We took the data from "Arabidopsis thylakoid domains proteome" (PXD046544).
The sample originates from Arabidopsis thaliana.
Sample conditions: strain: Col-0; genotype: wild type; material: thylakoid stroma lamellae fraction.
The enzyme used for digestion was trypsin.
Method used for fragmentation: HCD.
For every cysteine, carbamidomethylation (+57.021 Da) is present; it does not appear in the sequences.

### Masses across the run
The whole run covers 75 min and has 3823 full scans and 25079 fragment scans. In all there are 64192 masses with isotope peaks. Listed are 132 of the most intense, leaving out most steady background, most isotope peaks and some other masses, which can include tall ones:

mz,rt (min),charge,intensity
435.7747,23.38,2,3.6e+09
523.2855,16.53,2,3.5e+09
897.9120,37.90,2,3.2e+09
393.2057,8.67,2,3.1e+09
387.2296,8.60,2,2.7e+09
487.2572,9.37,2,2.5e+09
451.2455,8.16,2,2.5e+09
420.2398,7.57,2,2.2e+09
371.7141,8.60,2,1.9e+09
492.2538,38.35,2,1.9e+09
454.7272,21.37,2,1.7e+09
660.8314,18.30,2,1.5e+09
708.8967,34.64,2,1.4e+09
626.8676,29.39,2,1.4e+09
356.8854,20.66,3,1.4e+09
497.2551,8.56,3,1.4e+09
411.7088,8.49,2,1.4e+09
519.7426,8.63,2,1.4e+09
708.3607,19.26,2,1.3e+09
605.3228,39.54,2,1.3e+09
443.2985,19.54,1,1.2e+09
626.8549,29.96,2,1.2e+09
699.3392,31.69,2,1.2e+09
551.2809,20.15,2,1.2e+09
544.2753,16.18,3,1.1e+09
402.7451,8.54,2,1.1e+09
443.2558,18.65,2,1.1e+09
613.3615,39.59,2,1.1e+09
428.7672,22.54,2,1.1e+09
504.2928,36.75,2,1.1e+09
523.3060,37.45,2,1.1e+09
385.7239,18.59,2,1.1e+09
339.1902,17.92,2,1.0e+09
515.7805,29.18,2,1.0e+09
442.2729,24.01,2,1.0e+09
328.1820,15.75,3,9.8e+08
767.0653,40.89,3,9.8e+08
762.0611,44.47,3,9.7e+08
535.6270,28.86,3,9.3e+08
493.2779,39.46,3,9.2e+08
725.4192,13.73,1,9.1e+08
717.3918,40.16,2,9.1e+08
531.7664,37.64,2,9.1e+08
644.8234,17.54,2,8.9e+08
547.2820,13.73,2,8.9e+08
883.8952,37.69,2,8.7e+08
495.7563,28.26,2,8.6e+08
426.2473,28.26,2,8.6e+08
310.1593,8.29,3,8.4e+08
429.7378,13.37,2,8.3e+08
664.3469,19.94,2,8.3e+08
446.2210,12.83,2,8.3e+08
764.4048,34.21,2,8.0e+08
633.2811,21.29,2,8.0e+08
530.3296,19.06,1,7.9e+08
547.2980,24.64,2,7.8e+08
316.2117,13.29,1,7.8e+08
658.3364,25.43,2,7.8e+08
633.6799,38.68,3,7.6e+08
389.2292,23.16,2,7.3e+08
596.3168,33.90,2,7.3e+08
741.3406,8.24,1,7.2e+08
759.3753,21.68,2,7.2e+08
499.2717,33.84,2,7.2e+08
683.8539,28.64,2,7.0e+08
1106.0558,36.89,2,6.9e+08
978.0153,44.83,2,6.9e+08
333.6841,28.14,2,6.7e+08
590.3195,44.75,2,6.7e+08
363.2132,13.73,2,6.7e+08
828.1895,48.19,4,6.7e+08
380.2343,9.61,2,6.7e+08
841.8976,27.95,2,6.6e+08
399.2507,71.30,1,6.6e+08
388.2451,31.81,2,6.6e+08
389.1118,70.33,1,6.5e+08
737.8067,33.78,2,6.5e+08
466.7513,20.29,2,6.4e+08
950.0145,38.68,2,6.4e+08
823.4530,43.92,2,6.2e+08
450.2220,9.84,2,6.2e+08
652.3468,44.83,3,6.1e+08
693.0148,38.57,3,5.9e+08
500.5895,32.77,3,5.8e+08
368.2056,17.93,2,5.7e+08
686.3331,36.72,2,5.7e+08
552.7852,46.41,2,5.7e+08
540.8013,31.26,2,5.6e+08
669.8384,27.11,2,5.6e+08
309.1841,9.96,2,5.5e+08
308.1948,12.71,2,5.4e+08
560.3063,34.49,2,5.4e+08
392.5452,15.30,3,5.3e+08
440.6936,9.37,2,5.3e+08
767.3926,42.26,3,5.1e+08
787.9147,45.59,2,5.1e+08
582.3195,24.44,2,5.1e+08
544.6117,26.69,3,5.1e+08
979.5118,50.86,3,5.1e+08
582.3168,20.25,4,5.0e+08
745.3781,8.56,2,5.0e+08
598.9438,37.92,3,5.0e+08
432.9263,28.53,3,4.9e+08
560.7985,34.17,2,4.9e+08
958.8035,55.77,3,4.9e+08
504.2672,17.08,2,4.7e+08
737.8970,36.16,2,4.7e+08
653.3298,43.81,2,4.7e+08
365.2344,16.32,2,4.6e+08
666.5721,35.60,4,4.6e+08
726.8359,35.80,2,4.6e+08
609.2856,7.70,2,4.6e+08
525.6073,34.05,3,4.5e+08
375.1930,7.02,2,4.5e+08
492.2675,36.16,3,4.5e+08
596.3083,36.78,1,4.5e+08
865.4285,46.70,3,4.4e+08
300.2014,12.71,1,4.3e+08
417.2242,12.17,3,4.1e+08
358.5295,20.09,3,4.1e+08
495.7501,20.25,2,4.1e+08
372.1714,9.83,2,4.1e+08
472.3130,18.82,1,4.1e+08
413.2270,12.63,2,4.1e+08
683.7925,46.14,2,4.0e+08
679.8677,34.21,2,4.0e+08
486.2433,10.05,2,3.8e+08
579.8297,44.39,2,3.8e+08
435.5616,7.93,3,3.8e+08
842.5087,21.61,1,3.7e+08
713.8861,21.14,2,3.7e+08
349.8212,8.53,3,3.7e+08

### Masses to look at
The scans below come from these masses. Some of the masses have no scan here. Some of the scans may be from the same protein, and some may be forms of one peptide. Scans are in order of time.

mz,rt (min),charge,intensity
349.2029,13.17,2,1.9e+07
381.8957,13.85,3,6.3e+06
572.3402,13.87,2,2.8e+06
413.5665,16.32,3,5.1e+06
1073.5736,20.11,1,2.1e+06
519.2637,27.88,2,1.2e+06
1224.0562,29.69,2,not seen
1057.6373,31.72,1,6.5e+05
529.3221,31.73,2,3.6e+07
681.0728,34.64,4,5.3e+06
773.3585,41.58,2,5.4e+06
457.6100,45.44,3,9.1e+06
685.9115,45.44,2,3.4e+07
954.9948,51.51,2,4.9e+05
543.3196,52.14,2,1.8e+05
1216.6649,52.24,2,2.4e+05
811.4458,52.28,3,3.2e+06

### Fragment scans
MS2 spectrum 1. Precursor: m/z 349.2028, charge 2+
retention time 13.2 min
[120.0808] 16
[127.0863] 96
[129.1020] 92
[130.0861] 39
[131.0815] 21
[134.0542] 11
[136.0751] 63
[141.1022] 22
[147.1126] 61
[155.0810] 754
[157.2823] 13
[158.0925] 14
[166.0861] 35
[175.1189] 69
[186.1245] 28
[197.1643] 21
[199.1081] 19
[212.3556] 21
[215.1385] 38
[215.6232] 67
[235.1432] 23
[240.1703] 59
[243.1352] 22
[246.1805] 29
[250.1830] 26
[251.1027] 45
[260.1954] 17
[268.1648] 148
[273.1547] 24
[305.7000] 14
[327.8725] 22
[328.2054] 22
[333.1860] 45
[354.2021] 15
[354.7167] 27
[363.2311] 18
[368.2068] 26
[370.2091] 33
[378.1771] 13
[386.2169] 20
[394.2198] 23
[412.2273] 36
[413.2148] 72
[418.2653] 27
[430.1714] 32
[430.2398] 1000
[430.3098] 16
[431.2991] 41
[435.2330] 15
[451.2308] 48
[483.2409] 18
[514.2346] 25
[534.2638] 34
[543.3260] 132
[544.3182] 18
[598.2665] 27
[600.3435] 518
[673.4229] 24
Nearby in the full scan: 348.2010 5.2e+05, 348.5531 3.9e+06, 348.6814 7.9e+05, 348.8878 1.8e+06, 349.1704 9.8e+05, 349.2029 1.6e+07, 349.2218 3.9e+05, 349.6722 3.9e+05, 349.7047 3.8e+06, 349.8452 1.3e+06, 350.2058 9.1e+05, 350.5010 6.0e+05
Putative IDs:
  PGLPTGR: almost certain, 98%
Peak labels:
m/z 127.0863: a2+
m/z 155.0810: b2+
m/z 158.0925: y1-NH3+
m/z 175.1189: y1+
m/z 199.1081: internal PT
m/z 215.6232: y4++
m/z 240.1703: a3+
m/z 268.1648: b3+
m/z 333.1860: y3+
m/z 412.2273: y4-H2O+
m/z 413.2148: y4-NH3+
m/z 430.2398: y4+
m/z 543.3260: y5+
m/z 600.3435: y6+

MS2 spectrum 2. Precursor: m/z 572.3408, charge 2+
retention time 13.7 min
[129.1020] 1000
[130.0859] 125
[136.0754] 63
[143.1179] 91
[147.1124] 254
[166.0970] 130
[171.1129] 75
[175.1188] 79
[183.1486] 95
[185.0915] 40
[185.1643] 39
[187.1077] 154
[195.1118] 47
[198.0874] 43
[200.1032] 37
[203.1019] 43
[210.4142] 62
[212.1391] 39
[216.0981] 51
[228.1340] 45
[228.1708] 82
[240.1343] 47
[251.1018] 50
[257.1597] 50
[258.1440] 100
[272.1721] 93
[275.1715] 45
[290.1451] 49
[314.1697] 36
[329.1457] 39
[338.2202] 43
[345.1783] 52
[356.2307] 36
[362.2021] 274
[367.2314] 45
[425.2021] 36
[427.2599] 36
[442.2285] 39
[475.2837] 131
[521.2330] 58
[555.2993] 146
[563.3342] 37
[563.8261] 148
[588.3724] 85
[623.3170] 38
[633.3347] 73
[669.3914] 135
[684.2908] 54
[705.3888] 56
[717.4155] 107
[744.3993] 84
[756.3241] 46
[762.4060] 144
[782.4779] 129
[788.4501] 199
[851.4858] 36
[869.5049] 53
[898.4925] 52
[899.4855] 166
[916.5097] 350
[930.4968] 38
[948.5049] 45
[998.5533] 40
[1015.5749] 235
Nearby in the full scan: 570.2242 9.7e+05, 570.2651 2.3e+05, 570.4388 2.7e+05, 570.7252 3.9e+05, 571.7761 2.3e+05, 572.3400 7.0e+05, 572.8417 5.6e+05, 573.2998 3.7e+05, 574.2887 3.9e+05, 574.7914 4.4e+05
Putative IDs:
  KVQAEIISQK: almost certain, 99%
Peak labels:
m/z 129.1020: y1-H2O+
m/z 130.0859: y1-NH3+
m/z 147.1124: y1+
m/z 198.0874: internal SQ-H2O
m/z 200.1032: internal QA
m/z 216.0981: internal SQ
m/z 228.1340: internal VQ
m/z 228.1708: b2+
m/z 257.1597: y2-H2O+
m/z 258.1440: y2-NH3+
m/z 275.1715: y2+
m/z 314.1697: internal AEI
m/z 329.1457: internal QAE
m/z 338.2202: b3-H2O+
m/z 345.1783: y3-NH3+
m/z 356.2307: b3+
m/z 362.2021: y3+
m/z 427.2599: b4+
m/z 442.2285: internal QAEI
m/z 475.2837: y4+
m/z 563.3342: p-H2O++
m/z 563.8261: p-NH3++
m/z 588.3724: y5+
m/z 669.3914: b6+
m/z 717.4155: y6+
m/z 782.4779: b7+
m/z 788.4501: y7+
m/z 851.4858: b8-H2O+
m/z 869.5049: b8+
m/z 898.4925: y8-H2O+
m/z 899.4855: y8-NH3+
m/z 916.5097: y8+
m/z 998.5533: y9-NH3+
m/z 1015.5749: y9+

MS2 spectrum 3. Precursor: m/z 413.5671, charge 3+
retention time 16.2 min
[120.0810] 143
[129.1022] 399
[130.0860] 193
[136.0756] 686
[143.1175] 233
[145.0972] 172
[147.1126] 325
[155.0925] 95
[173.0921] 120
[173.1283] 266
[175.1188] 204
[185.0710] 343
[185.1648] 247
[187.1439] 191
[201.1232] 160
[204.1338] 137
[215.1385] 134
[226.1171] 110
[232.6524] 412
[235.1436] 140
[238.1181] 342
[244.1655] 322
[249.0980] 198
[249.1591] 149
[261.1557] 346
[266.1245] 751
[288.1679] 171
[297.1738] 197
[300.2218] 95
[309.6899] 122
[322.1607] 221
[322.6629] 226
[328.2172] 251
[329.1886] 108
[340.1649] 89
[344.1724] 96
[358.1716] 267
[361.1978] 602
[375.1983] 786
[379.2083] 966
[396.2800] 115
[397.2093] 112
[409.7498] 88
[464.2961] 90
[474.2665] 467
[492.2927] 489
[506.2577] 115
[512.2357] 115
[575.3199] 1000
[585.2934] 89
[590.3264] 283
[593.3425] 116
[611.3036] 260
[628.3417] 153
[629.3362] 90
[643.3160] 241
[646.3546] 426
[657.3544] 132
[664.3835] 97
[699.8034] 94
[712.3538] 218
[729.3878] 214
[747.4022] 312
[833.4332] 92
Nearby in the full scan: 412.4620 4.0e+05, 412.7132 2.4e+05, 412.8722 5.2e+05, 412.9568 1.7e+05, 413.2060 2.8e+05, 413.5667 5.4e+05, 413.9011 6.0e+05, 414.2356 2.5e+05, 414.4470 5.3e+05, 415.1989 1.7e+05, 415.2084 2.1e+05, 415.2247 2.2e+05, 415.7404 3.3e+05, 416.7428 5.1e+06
Putative IDs:
  HQLITATVNGGK: almost certain, 99%
Peak labels:
m/z 129.1022: y1-H2O+
m/z 130.0860: y1-NH3+
m/z 145.0972: internal TA-CO
m/z 147.1126: y1+
m/z 173.0921: internal TA
m/z 173.1283: internal TV-CO
m/z 187.1439: internal IT-CO
m/z 201.1232: internal TV
m/z 204.1338: y2+
m/z 215.1385: internal IT
m/z 249.0980: b2-NH3+
m/z 261.1557: y3+
m/z 266.1245: b2+
m/z 288.1679: b5-H2O++
m/z 297.1738: b5++
m/z 358.1716: y4-NH3+
m/z 361.1978: b3-H2O+
m/z 375.1983: y4+
m/z 379.2083: b3+
m/z 464.2961: a4+
m/z 474.2665: y5+
m/z 492.2927: b4+
m/z 575.3199: y6+
m/z 593.3425: b5+
m/z 628.3417: y7-H2O+
m/z 646.3546: y7+
m/z 664.3835: b6+
m/z 729.3878: y8-H2O+
m/z 747.4022: y8+

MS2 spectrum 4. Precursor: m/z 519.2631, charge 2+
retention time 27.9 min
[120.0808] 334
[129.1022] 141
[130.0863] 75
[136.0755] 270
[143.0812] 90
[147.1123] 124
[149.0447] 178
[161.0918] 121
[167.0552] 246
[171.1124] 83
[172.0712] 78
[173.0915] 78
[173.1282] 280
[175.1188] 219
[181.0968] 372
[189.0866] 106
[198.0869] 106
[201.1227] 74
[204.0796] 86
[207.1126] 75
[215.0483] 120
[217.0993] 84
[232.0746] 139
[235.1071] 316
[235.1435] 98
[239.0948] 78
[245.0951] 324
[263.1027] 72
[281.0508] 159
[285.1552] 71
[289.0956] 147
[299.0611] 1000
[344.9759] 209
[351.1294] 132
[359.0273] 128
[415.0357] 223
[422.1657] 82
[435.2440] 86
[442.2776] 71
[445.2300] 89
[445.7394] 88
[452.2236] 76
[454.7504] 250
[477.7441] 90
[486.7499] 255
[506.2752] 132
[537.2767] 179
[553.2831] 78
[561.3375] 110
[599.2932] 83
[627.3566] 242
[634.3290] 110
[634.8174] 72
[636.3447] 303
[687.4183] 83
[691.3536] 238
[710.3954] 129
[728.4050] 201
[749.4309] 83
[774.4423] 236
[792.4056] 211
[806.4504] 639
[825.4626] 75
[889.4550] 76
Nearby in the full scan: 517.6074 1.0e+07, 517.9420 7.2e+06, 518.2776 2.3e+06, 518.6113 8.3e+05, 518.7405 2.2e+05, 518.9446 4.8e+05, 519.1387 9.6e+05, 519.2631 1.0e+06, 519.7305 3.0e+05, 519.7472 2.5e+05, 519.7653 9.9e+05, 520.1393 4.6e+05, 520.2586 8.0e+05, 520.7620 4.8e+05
Putative IDs:
  ACGLVNFTR: almost certain, 99%
Peak labels:
m/z 120.0808: imm F
m/z 175.1188: y1+
m/z 204.0796: a2+
m/z 232.0746: b2+
m/z 289.0956: b3+
m/z 537.2767: y4+
m/z 636.3447: y5+
m/z 749.4309: y6+
m/z 806.4504: y7+

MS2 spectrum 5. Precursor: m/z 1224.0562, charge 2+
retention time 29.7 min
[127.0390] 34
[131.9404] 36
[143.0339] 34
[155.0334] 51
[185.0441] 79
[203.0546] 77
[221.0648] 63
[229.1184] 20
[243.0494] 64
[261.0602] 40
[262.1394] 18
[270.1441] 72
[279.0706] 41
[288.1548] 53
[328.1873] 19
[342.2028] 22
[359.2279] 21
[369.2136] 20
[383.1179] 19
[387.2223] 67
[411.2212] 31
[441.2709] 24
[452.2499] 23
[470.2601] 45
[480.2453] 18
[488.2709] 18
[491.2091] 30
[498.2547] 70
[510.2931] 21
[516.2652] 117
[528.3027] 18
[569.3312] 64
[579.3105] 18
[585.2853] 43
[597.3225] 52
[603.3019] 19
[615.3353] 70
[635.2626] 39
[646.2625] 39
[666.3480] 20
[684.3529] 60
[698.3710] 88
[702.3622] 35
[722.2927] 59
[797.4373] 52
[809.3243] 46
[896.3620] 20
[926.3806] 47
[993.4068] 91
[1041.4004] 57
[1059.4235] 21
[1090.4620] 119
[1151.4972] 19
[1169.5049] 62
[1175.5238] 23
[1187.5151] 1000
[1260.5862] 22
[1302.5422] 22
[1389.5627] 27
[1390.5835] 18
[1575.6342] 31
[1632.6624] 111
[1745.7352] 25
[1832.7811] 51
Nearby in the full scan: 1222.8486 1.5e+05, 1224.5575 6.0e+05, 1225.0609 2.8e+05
Putative IDs:
  SSLVEVSIGGESDPPPSSSGSGGDDK: almost certain, 99%
Peak labels:
m/z 229.1184: internal VE
m/z 262.1394: y2+
m/z 270.1441: b3-H2O+
m/z 288.1548: b3+
m/z 328.1873: internal VEV
m/z 342.2028: internal LVE
m/z 359.2279: a4+
m/z 369.2136: b4-H2O+
m/z 387.2223: b4+
m/z 441.2709: internal LVEV
m/z 488.2709: a5+
m/z 491.2091: y5+
m/z 498.2547: b5-H2O+
m/z 516.2652: b5+
m/z 597.3225: b6-H2O+
m/z 615.3353: b6+
m/z 635.2626: y7+
m/z 684.3529: b7-H2O+
m/z 702.3622: b7+
m/z 722.2927: y8+
m/z 797.4373: b8-H2O+
m/z 809.3243: y9+
m/z 896.3620: y10+
m/z 993.4068: y11+
m/z 1090.4620: y12+
m/z 1169.5049: y13-H2O+
m/z 1187.5151: y13+
m/z 1260.5862: b13+
m/z 1302.5422: y14+
m/z 1389.5627: y15+
m/z 1575.6342: y17+
m/z 1632.6624: y18+
m/z 1745.7352: y19+
m/z 1832.7811: y20+

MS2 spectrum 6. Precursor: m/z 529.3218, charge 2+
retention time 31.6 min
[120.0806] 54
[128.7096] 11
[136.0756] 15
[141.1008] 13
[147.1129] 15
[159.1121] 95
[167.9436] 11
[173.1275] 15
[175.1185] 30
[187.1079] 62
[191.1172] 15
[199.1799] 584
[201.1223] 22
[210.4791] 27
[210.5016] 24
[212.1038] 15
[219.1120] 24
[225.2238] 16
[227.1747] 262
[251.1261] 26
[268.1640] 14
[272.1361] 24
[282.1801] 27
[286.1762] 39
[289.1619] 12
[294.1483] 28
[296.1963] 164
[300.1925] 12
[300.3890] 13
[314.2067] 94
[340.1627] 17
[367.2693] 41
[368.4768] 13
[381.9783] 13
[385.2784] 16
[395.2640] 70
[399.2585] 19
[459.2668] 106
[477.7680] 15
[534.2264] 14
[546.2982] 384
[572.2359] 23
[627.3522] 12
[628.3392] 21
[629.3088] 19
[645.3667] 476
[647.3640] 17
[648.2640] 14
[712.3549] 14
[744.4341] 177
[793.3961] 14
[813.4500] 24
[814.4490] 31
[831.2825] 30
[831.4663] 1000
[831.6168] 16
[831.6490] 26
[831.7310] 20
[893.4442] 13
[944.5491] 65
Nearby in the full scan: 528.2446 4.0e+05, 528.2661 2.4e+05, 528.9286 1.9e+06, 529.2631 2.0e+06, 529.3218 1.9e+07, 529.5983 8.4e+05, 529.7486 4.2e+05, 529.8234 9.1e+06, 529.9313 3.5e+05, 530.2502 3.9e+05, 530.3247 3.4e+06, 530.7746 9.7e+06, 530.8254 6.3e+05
Putative IDs:
  LLSVVSGLNR: almost certain, 99%
Peak labels:
m/z 159.1121: internal SV-CO
m/z 173.1275: internal LS-CO
m/z 175.1185: y1+
m/z 187.1079: internal SV
m/z 199.1799: a2+
m/z 201.1223: internal LS
m/z 227.1747: b2+
m/z 268.1640: internal SVV-H2O
m/z 272.1361: y2-NH3+
m/z 282.1801: internal LSV-H2O
m/z 286.1762: internal SVV
m/z 289.1619: y2+
m/z 296.1963: b3-H2O+
m/z 300.1925: internal LSV
m/z 314.2067: b3+
m/z 395.2640: b4-H2O+
m/z 399.2585: internal LSVV
m/z 459.2668: y4+
m/z 546.2982: y5+
m/z 627.3522: y6-H2O+
m/z 628.3392: y6-NH3+
m/z 645.3667: y6+
m/z 744.4341: y7+
m/z 813.4500: y8-H2O+
m/z 831.4663: y8+
m/z 944.5491: y9+

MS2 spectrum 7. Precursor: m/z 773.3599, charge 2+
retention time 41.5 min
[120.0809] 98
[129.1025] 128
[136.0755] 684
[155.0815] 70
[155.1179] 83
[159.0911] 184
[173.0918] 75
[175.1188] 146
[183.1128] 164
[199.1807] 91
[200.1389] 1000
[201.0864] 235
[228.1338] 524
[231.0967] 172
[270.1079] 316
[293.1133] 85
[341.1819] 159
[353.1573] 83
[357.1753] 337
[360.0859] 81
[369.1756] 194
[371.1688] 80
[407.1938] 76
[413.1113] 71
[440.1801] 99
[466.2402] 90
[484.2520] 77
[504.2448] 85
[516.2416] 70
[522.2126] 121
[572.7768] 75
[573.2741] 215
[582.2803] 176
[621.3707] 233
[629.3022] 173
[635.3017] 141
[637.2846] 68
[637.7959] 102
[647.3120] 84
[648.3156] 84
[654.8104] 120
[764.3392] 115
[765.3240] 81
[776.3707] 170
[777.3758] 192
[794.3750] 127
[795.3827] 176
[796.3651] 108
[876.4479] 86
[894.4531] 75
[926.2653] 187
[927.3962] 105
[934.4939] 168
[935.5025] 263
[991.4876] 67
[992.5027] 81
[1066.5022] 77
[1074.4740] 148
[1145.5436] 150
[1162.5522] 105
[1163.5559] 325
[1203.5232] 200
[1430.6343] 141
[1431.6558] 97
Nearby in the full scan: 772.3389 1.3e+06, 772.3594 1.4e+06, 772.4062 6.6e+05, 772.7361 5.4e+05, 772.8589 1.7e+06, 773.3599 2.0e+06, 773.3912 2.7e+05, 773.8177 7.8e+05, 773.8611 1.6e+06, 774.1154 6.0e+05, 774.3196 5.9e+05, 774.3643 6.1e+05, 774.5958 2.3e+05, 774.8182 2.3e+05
Putative IDs:
  NIEFYELDKYDP: almost certain, 99%
Peak labels:
m/z 120.0809: imm F
m/z 136.0755: imm Y
m/z 200.1389: a2+
m/z 228.1338: b2+
m/z 231.0967: y2+
m/z 357.1753: b3+
m/z 407.1938: internal DKY
m/z 440.1801: internal EFY
m/z 504.2448: b4+
m/z 637.2846: y5+
m/z 764.3392: p-H2O++
m/z 796.3651: b6+
m/z 1430.6343: b11+
m/z 1431.6558: y11+

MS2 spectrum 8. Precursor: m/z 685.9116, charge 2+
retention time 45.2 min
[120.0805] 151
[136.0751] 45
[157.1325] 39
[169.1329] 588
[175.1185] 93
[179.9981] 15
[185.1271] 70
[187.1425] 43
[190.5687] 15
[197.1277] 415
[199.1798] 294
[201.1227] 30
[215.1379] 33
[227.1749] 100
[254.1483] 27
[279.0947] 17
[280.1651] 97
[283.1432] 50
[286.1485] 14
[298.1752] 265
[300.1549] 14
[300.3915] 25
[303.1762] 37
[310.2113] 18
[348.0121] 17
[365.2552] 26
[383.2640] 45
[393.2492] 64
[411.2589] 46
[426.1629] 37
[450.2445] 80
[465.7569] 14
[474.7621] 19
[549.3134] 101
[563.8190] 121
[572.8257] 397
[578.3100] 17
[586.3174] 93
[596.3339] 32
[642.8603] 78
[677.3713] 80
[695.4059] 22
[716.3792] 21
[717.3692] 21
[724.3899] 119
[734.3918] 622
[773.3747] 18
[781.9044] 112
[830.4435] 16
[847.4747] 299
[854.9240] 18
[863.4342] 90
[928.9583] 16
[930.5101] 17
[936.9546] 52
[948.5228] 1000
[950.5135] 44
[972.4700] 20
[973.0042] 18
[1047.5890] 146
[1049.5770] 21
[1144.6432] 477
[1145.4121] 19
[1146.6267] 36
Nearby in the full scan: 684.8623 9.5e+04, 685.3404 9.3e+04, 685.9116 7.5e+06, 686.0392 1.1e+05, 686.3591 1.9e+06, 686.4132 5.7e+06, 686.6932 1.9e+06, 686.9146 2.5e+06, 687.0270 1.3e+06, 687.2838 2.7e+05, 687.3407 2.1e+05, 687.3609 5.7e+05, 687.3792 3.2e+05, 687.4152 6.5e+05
Putative IDs:
  LIPVTLGQVFQR: almost certain, 99%
Peak labels:
m/z 120.0805: imm F
m/z 169.1329: internal PV-CO
m/z 175.1185: y1+
m/z 187.1425: internal TL-CO
m/z 197.1277: internal PV
m/z 199.1798: a2+
m/z 201.1227: internal VT
m/z 215.1379: internal TL
m/z 227.1749: b2+
m/z 280.1651: internal PVT-H2O
m/z 286.1485: y2-NH3+
m/z 298.1752: internal PVT
m/z 303.1762: y2+
m/z 310.2113: internal IPV
m/z 411.2589: internal IPVT
m/z 450.2445: y3+
m/z 465.7569: y8-H2O++
m/z 474.7621: y8++
m/z 549.3134: y4+
m/z 563.8190: y10-H2O++
m/z 572.8257: y10++
m/z 596.3339: internal PVTLGQ
m/z 677.3713: y5+
m/z 717.3692: y6-NH3+
m/z 734.3918: y6+
m/z 830.4435: y7-NH3+
m/z 847.4747: y7+
m/z 930.5101: y8-H2O+
m/z 948.5228: y8+
m/z 1047.5890: y9+
m/z 1144.6432: y10+

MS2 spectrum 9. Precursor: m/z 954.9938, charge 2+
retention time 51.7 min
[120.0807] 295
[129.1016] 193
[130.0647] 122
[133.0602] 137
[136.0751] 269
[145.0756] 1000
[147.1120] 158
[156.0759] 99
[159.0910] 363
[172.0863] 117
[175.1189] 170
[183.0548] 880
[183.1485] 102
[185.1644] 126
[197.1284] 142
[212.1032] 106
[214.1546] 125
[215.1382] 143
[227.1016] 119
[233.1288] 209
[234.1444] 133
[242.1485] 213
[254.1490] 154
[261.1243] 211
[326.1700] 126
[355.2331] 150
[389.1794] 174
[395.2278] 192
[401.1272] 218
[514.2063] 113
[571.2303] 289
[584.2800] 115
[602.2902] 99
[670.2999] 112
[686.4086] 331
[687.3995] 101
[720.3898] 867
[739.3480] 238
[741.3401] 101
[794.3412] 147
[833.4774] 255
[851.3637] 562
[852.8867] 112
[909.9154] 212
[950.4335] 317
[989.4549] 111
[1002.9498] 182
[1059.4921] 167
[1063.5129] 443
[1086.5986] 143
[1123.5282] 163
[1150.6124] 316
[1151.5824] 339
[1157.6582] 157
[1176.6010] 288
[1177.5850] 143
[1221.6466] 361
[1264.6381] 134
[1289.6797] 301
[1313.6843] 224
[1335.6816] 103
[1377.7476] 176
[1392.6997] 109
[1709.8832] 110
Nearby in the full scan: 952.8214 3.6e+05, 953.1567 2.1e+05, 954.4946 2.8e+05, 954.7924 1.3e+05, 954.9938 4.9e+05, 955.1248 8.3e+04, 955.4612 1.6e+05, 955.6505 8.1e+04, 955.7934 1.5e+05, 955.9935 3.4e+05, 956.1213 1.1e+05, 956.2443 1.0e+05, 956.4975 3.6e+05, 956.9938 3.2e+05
Putative IDs:
  GFAGTSVLILVGCATDTAR: highly likely, 90%
Peak labels:
m/z 120.0807: imm F
m/z 175.1189: y1+
m/z 602.2902: b7-H2O+
m/z 794.3412: y7+
m/z 851.3637: y8+
m/z 950.4335: y9+
m/z 1063.5129: y10+
m/z 1176.6010: y11+
m/z 1289.6797: y12+

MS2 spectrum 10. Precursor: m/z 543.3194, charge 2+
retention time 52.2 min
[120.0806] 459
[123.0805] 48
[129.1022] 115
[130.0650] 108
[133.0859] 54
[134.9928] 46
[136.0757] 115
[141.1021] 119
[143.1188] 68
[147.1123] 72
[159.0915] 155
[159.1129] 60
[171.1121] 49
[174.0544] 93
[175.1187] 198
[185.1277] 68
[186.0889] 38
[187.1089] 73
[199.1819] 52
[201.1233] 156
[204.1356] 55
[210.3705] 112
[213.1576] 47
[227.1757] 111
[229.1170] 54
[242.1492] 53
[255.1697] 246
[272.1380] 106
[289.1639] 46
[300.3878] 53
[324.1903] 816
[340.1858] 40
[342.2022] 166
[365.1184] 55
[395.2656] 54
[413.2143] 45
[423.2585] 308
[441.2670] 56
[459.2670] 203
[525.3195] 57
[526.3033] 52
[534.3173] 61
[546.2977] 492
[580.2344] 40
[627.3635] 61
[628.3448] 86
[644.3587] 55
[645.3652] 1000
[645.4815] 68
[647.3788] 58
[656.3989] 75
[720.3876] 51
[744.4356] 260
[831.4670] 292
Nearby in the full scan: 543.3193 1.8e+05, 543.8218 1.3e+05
Relative to scan 6, this peptide measures about 28.00 Da heavier. Shared peaks include that scan's y1+, y2+, y4+, y5+, y6+, y7+ and y8+. Moved by the same mass: scan 6's b2+ to 255.1697, b3+ to 342.2022.
Putative IDs:
  [Formyl]-LLSVVSGLNR: highly likely, 90%
Peak labels:
m/z 143.1188: internal GL-CO
m/z 159.1129: internal SV-CO
m/z 171.1121: internal GL
m/z 175.1187: y1+
m/z 187.1089: internal SV
m/z 201.1233: internal LS
m/z 227.1757: a2+
m/z 255.1697: b2+
m/z 272.1380: y2-NH3+
m/z 289.1639: y2+
m/z 324.1903: b3-H2O+
m/z 342.2022: b3+
m/z 423.2585: b4-H2O+
m/z 441.2670: b4+
m/z 459.2670: y4+
m/z 534.3173: p-H2O++
m/z 546.2977: y5+
m/z 628.3448: y6-NH3+
m/z 645.3652: y6+
m/z 744.4356: y7+
m/z 831.4670: y8+

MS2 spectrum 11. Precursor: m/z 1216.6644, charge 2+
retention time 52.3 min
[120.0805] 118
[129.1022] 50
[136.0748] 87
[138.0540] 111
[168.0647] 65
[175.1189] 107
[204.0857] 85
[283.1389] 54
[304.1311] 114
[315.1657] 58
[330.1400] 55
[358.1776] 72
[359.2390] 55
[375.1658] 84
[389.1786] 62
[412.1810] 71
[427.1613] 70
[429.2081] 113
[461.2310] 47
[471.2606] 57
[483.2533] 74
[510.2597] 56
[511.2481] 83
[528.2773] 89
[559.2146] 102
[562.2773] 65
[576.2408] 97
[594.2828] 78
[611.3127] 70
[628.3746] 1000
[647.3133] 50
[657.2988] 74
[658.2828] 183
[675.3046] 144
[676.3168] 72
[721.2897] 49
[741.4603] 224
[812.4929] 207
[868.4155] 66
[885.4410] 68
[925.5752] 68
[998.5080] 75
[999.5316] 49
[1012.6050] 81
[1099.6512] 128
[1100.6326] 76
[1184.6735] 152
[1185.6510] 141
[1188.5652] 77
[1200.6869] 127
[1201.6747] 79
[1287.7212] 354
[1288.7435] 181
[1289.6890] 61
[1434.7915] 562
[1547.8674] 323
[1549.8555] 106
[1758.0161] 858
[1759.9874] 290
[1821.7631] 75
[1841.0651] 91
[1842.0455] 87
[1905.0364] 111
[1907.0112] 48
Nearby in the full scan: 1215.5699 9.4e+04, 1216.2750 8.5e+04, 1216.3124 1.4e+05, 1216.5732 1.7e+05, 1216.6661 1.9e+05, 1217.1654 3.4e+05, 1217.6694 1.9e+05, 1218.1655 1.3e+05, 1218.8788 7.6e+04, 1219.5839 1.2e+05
Putative IDs:
  VNSAGVM[Oxidation]PIIFSTSSLALPATLAR: almost certain, 99%
Peak labels:
m/z 120.0805: imm F
m/z 175.1189: y1+
m/z 283.1389: b3-H2O+
m/z 304.1311: internal GVM[Oxidation]
m/z 315.1657: internal SAGV
m/z 330.1400: internal NSAG
m/z 358.1776: internal M[Oxidation]PI
m/z 359.2390: y3+
m/z 375.1658: internal AGVM[Oxidation]
m/z 412.1810: b5-NH3+
m/z 429.2081: b5+
m/z 471.2606: internal M[Oxidation]PII
m/z 510.2597: b6-H2O+
m/z 511.2481: b6-NH3+
m/z 528.2773: b6+
m/z 611.3127: b7-CH4SO+
m/z 628.3746: y6+
m/z 647.3133: a7+
m/z 657.2988: b7-H2O+
m/z 658.2828: b7-NH3+
m/z 675.3046: b7+
m/z 741.4603: y7+
m/z 812.4929: y8+
m/z 868.4155: b9-NH3+
m/z 885.4410: b9+
m/z 925.5752: y9+
m/z 1012.6050: y10+
m/z 1099.6512: y11+
m/z 1200.6869: y12+
m/z 1287.7212: y13+
m/z 1434.7915: y14+
m/z 1547.8674: y15+
m/z 1758.0161: y17+
m/z 1905.0364: y18+

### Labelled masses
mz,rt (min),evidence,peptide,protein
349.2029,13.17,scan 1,PGLPTGR,PAP6 (or a close relative)
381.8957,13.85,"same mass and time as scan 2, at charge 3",KVQAEIISQK,SCY1
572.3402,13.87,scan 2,KVQAEIISQK,SCY1
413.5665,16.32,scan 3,HQLITATVNGGK,PSBP1 (or a close relative)
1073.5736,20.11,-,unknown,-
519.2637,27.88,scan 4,ACGLVNFTR,At1g78140
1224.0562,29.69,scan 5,SSLVEVSIGGESDPPPSSSGSGGDDK,PAP6
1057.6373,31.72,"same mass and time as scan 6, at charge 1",LLSVVSGLNR,PAP6
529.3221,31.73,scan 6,LLSVVSGLNR,PAP6
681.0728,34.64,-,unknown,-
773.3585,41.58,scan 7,NIEFYELDKYDP,SCY1
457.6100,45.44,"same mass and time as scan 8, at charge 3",LIPVTLGQVFQR,PAP6
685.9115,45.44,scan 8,LIPVTLGQVFQR,PAP6
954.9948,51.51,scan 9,GFAGTSVLILVGCATDTAR,SCY1
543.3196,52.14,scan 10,[Formyl]-LLSVVSGLNR,PAP6
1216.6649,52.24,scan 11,VNSAGVM[Oxidation]PIIFSTSSLALPATLAR,SCY1
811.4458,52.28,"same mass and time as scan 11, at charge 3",VNSAGVM[Oxidation]PIIFSTSSLALPATLAR,SCY1

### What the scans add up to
- Scans 1, 5, 6, 8 and 10: 4 peptides of Plastid-lipid-associated protein 6, chloroplastic (PAP6, Q9LW57). These scans cover residues 57-82, 91-100 and 157-175 of its 284 residues. 1 of the peptides could also come from a close relative.
- Scans 2, 7, 9 and 11: 4 peptides of Preprotein translocase subunit SCY1, chloroplastic (SCY1, Q38885). These scans cover residues 380-403, 509-537 and 540-551 of its 551 residues.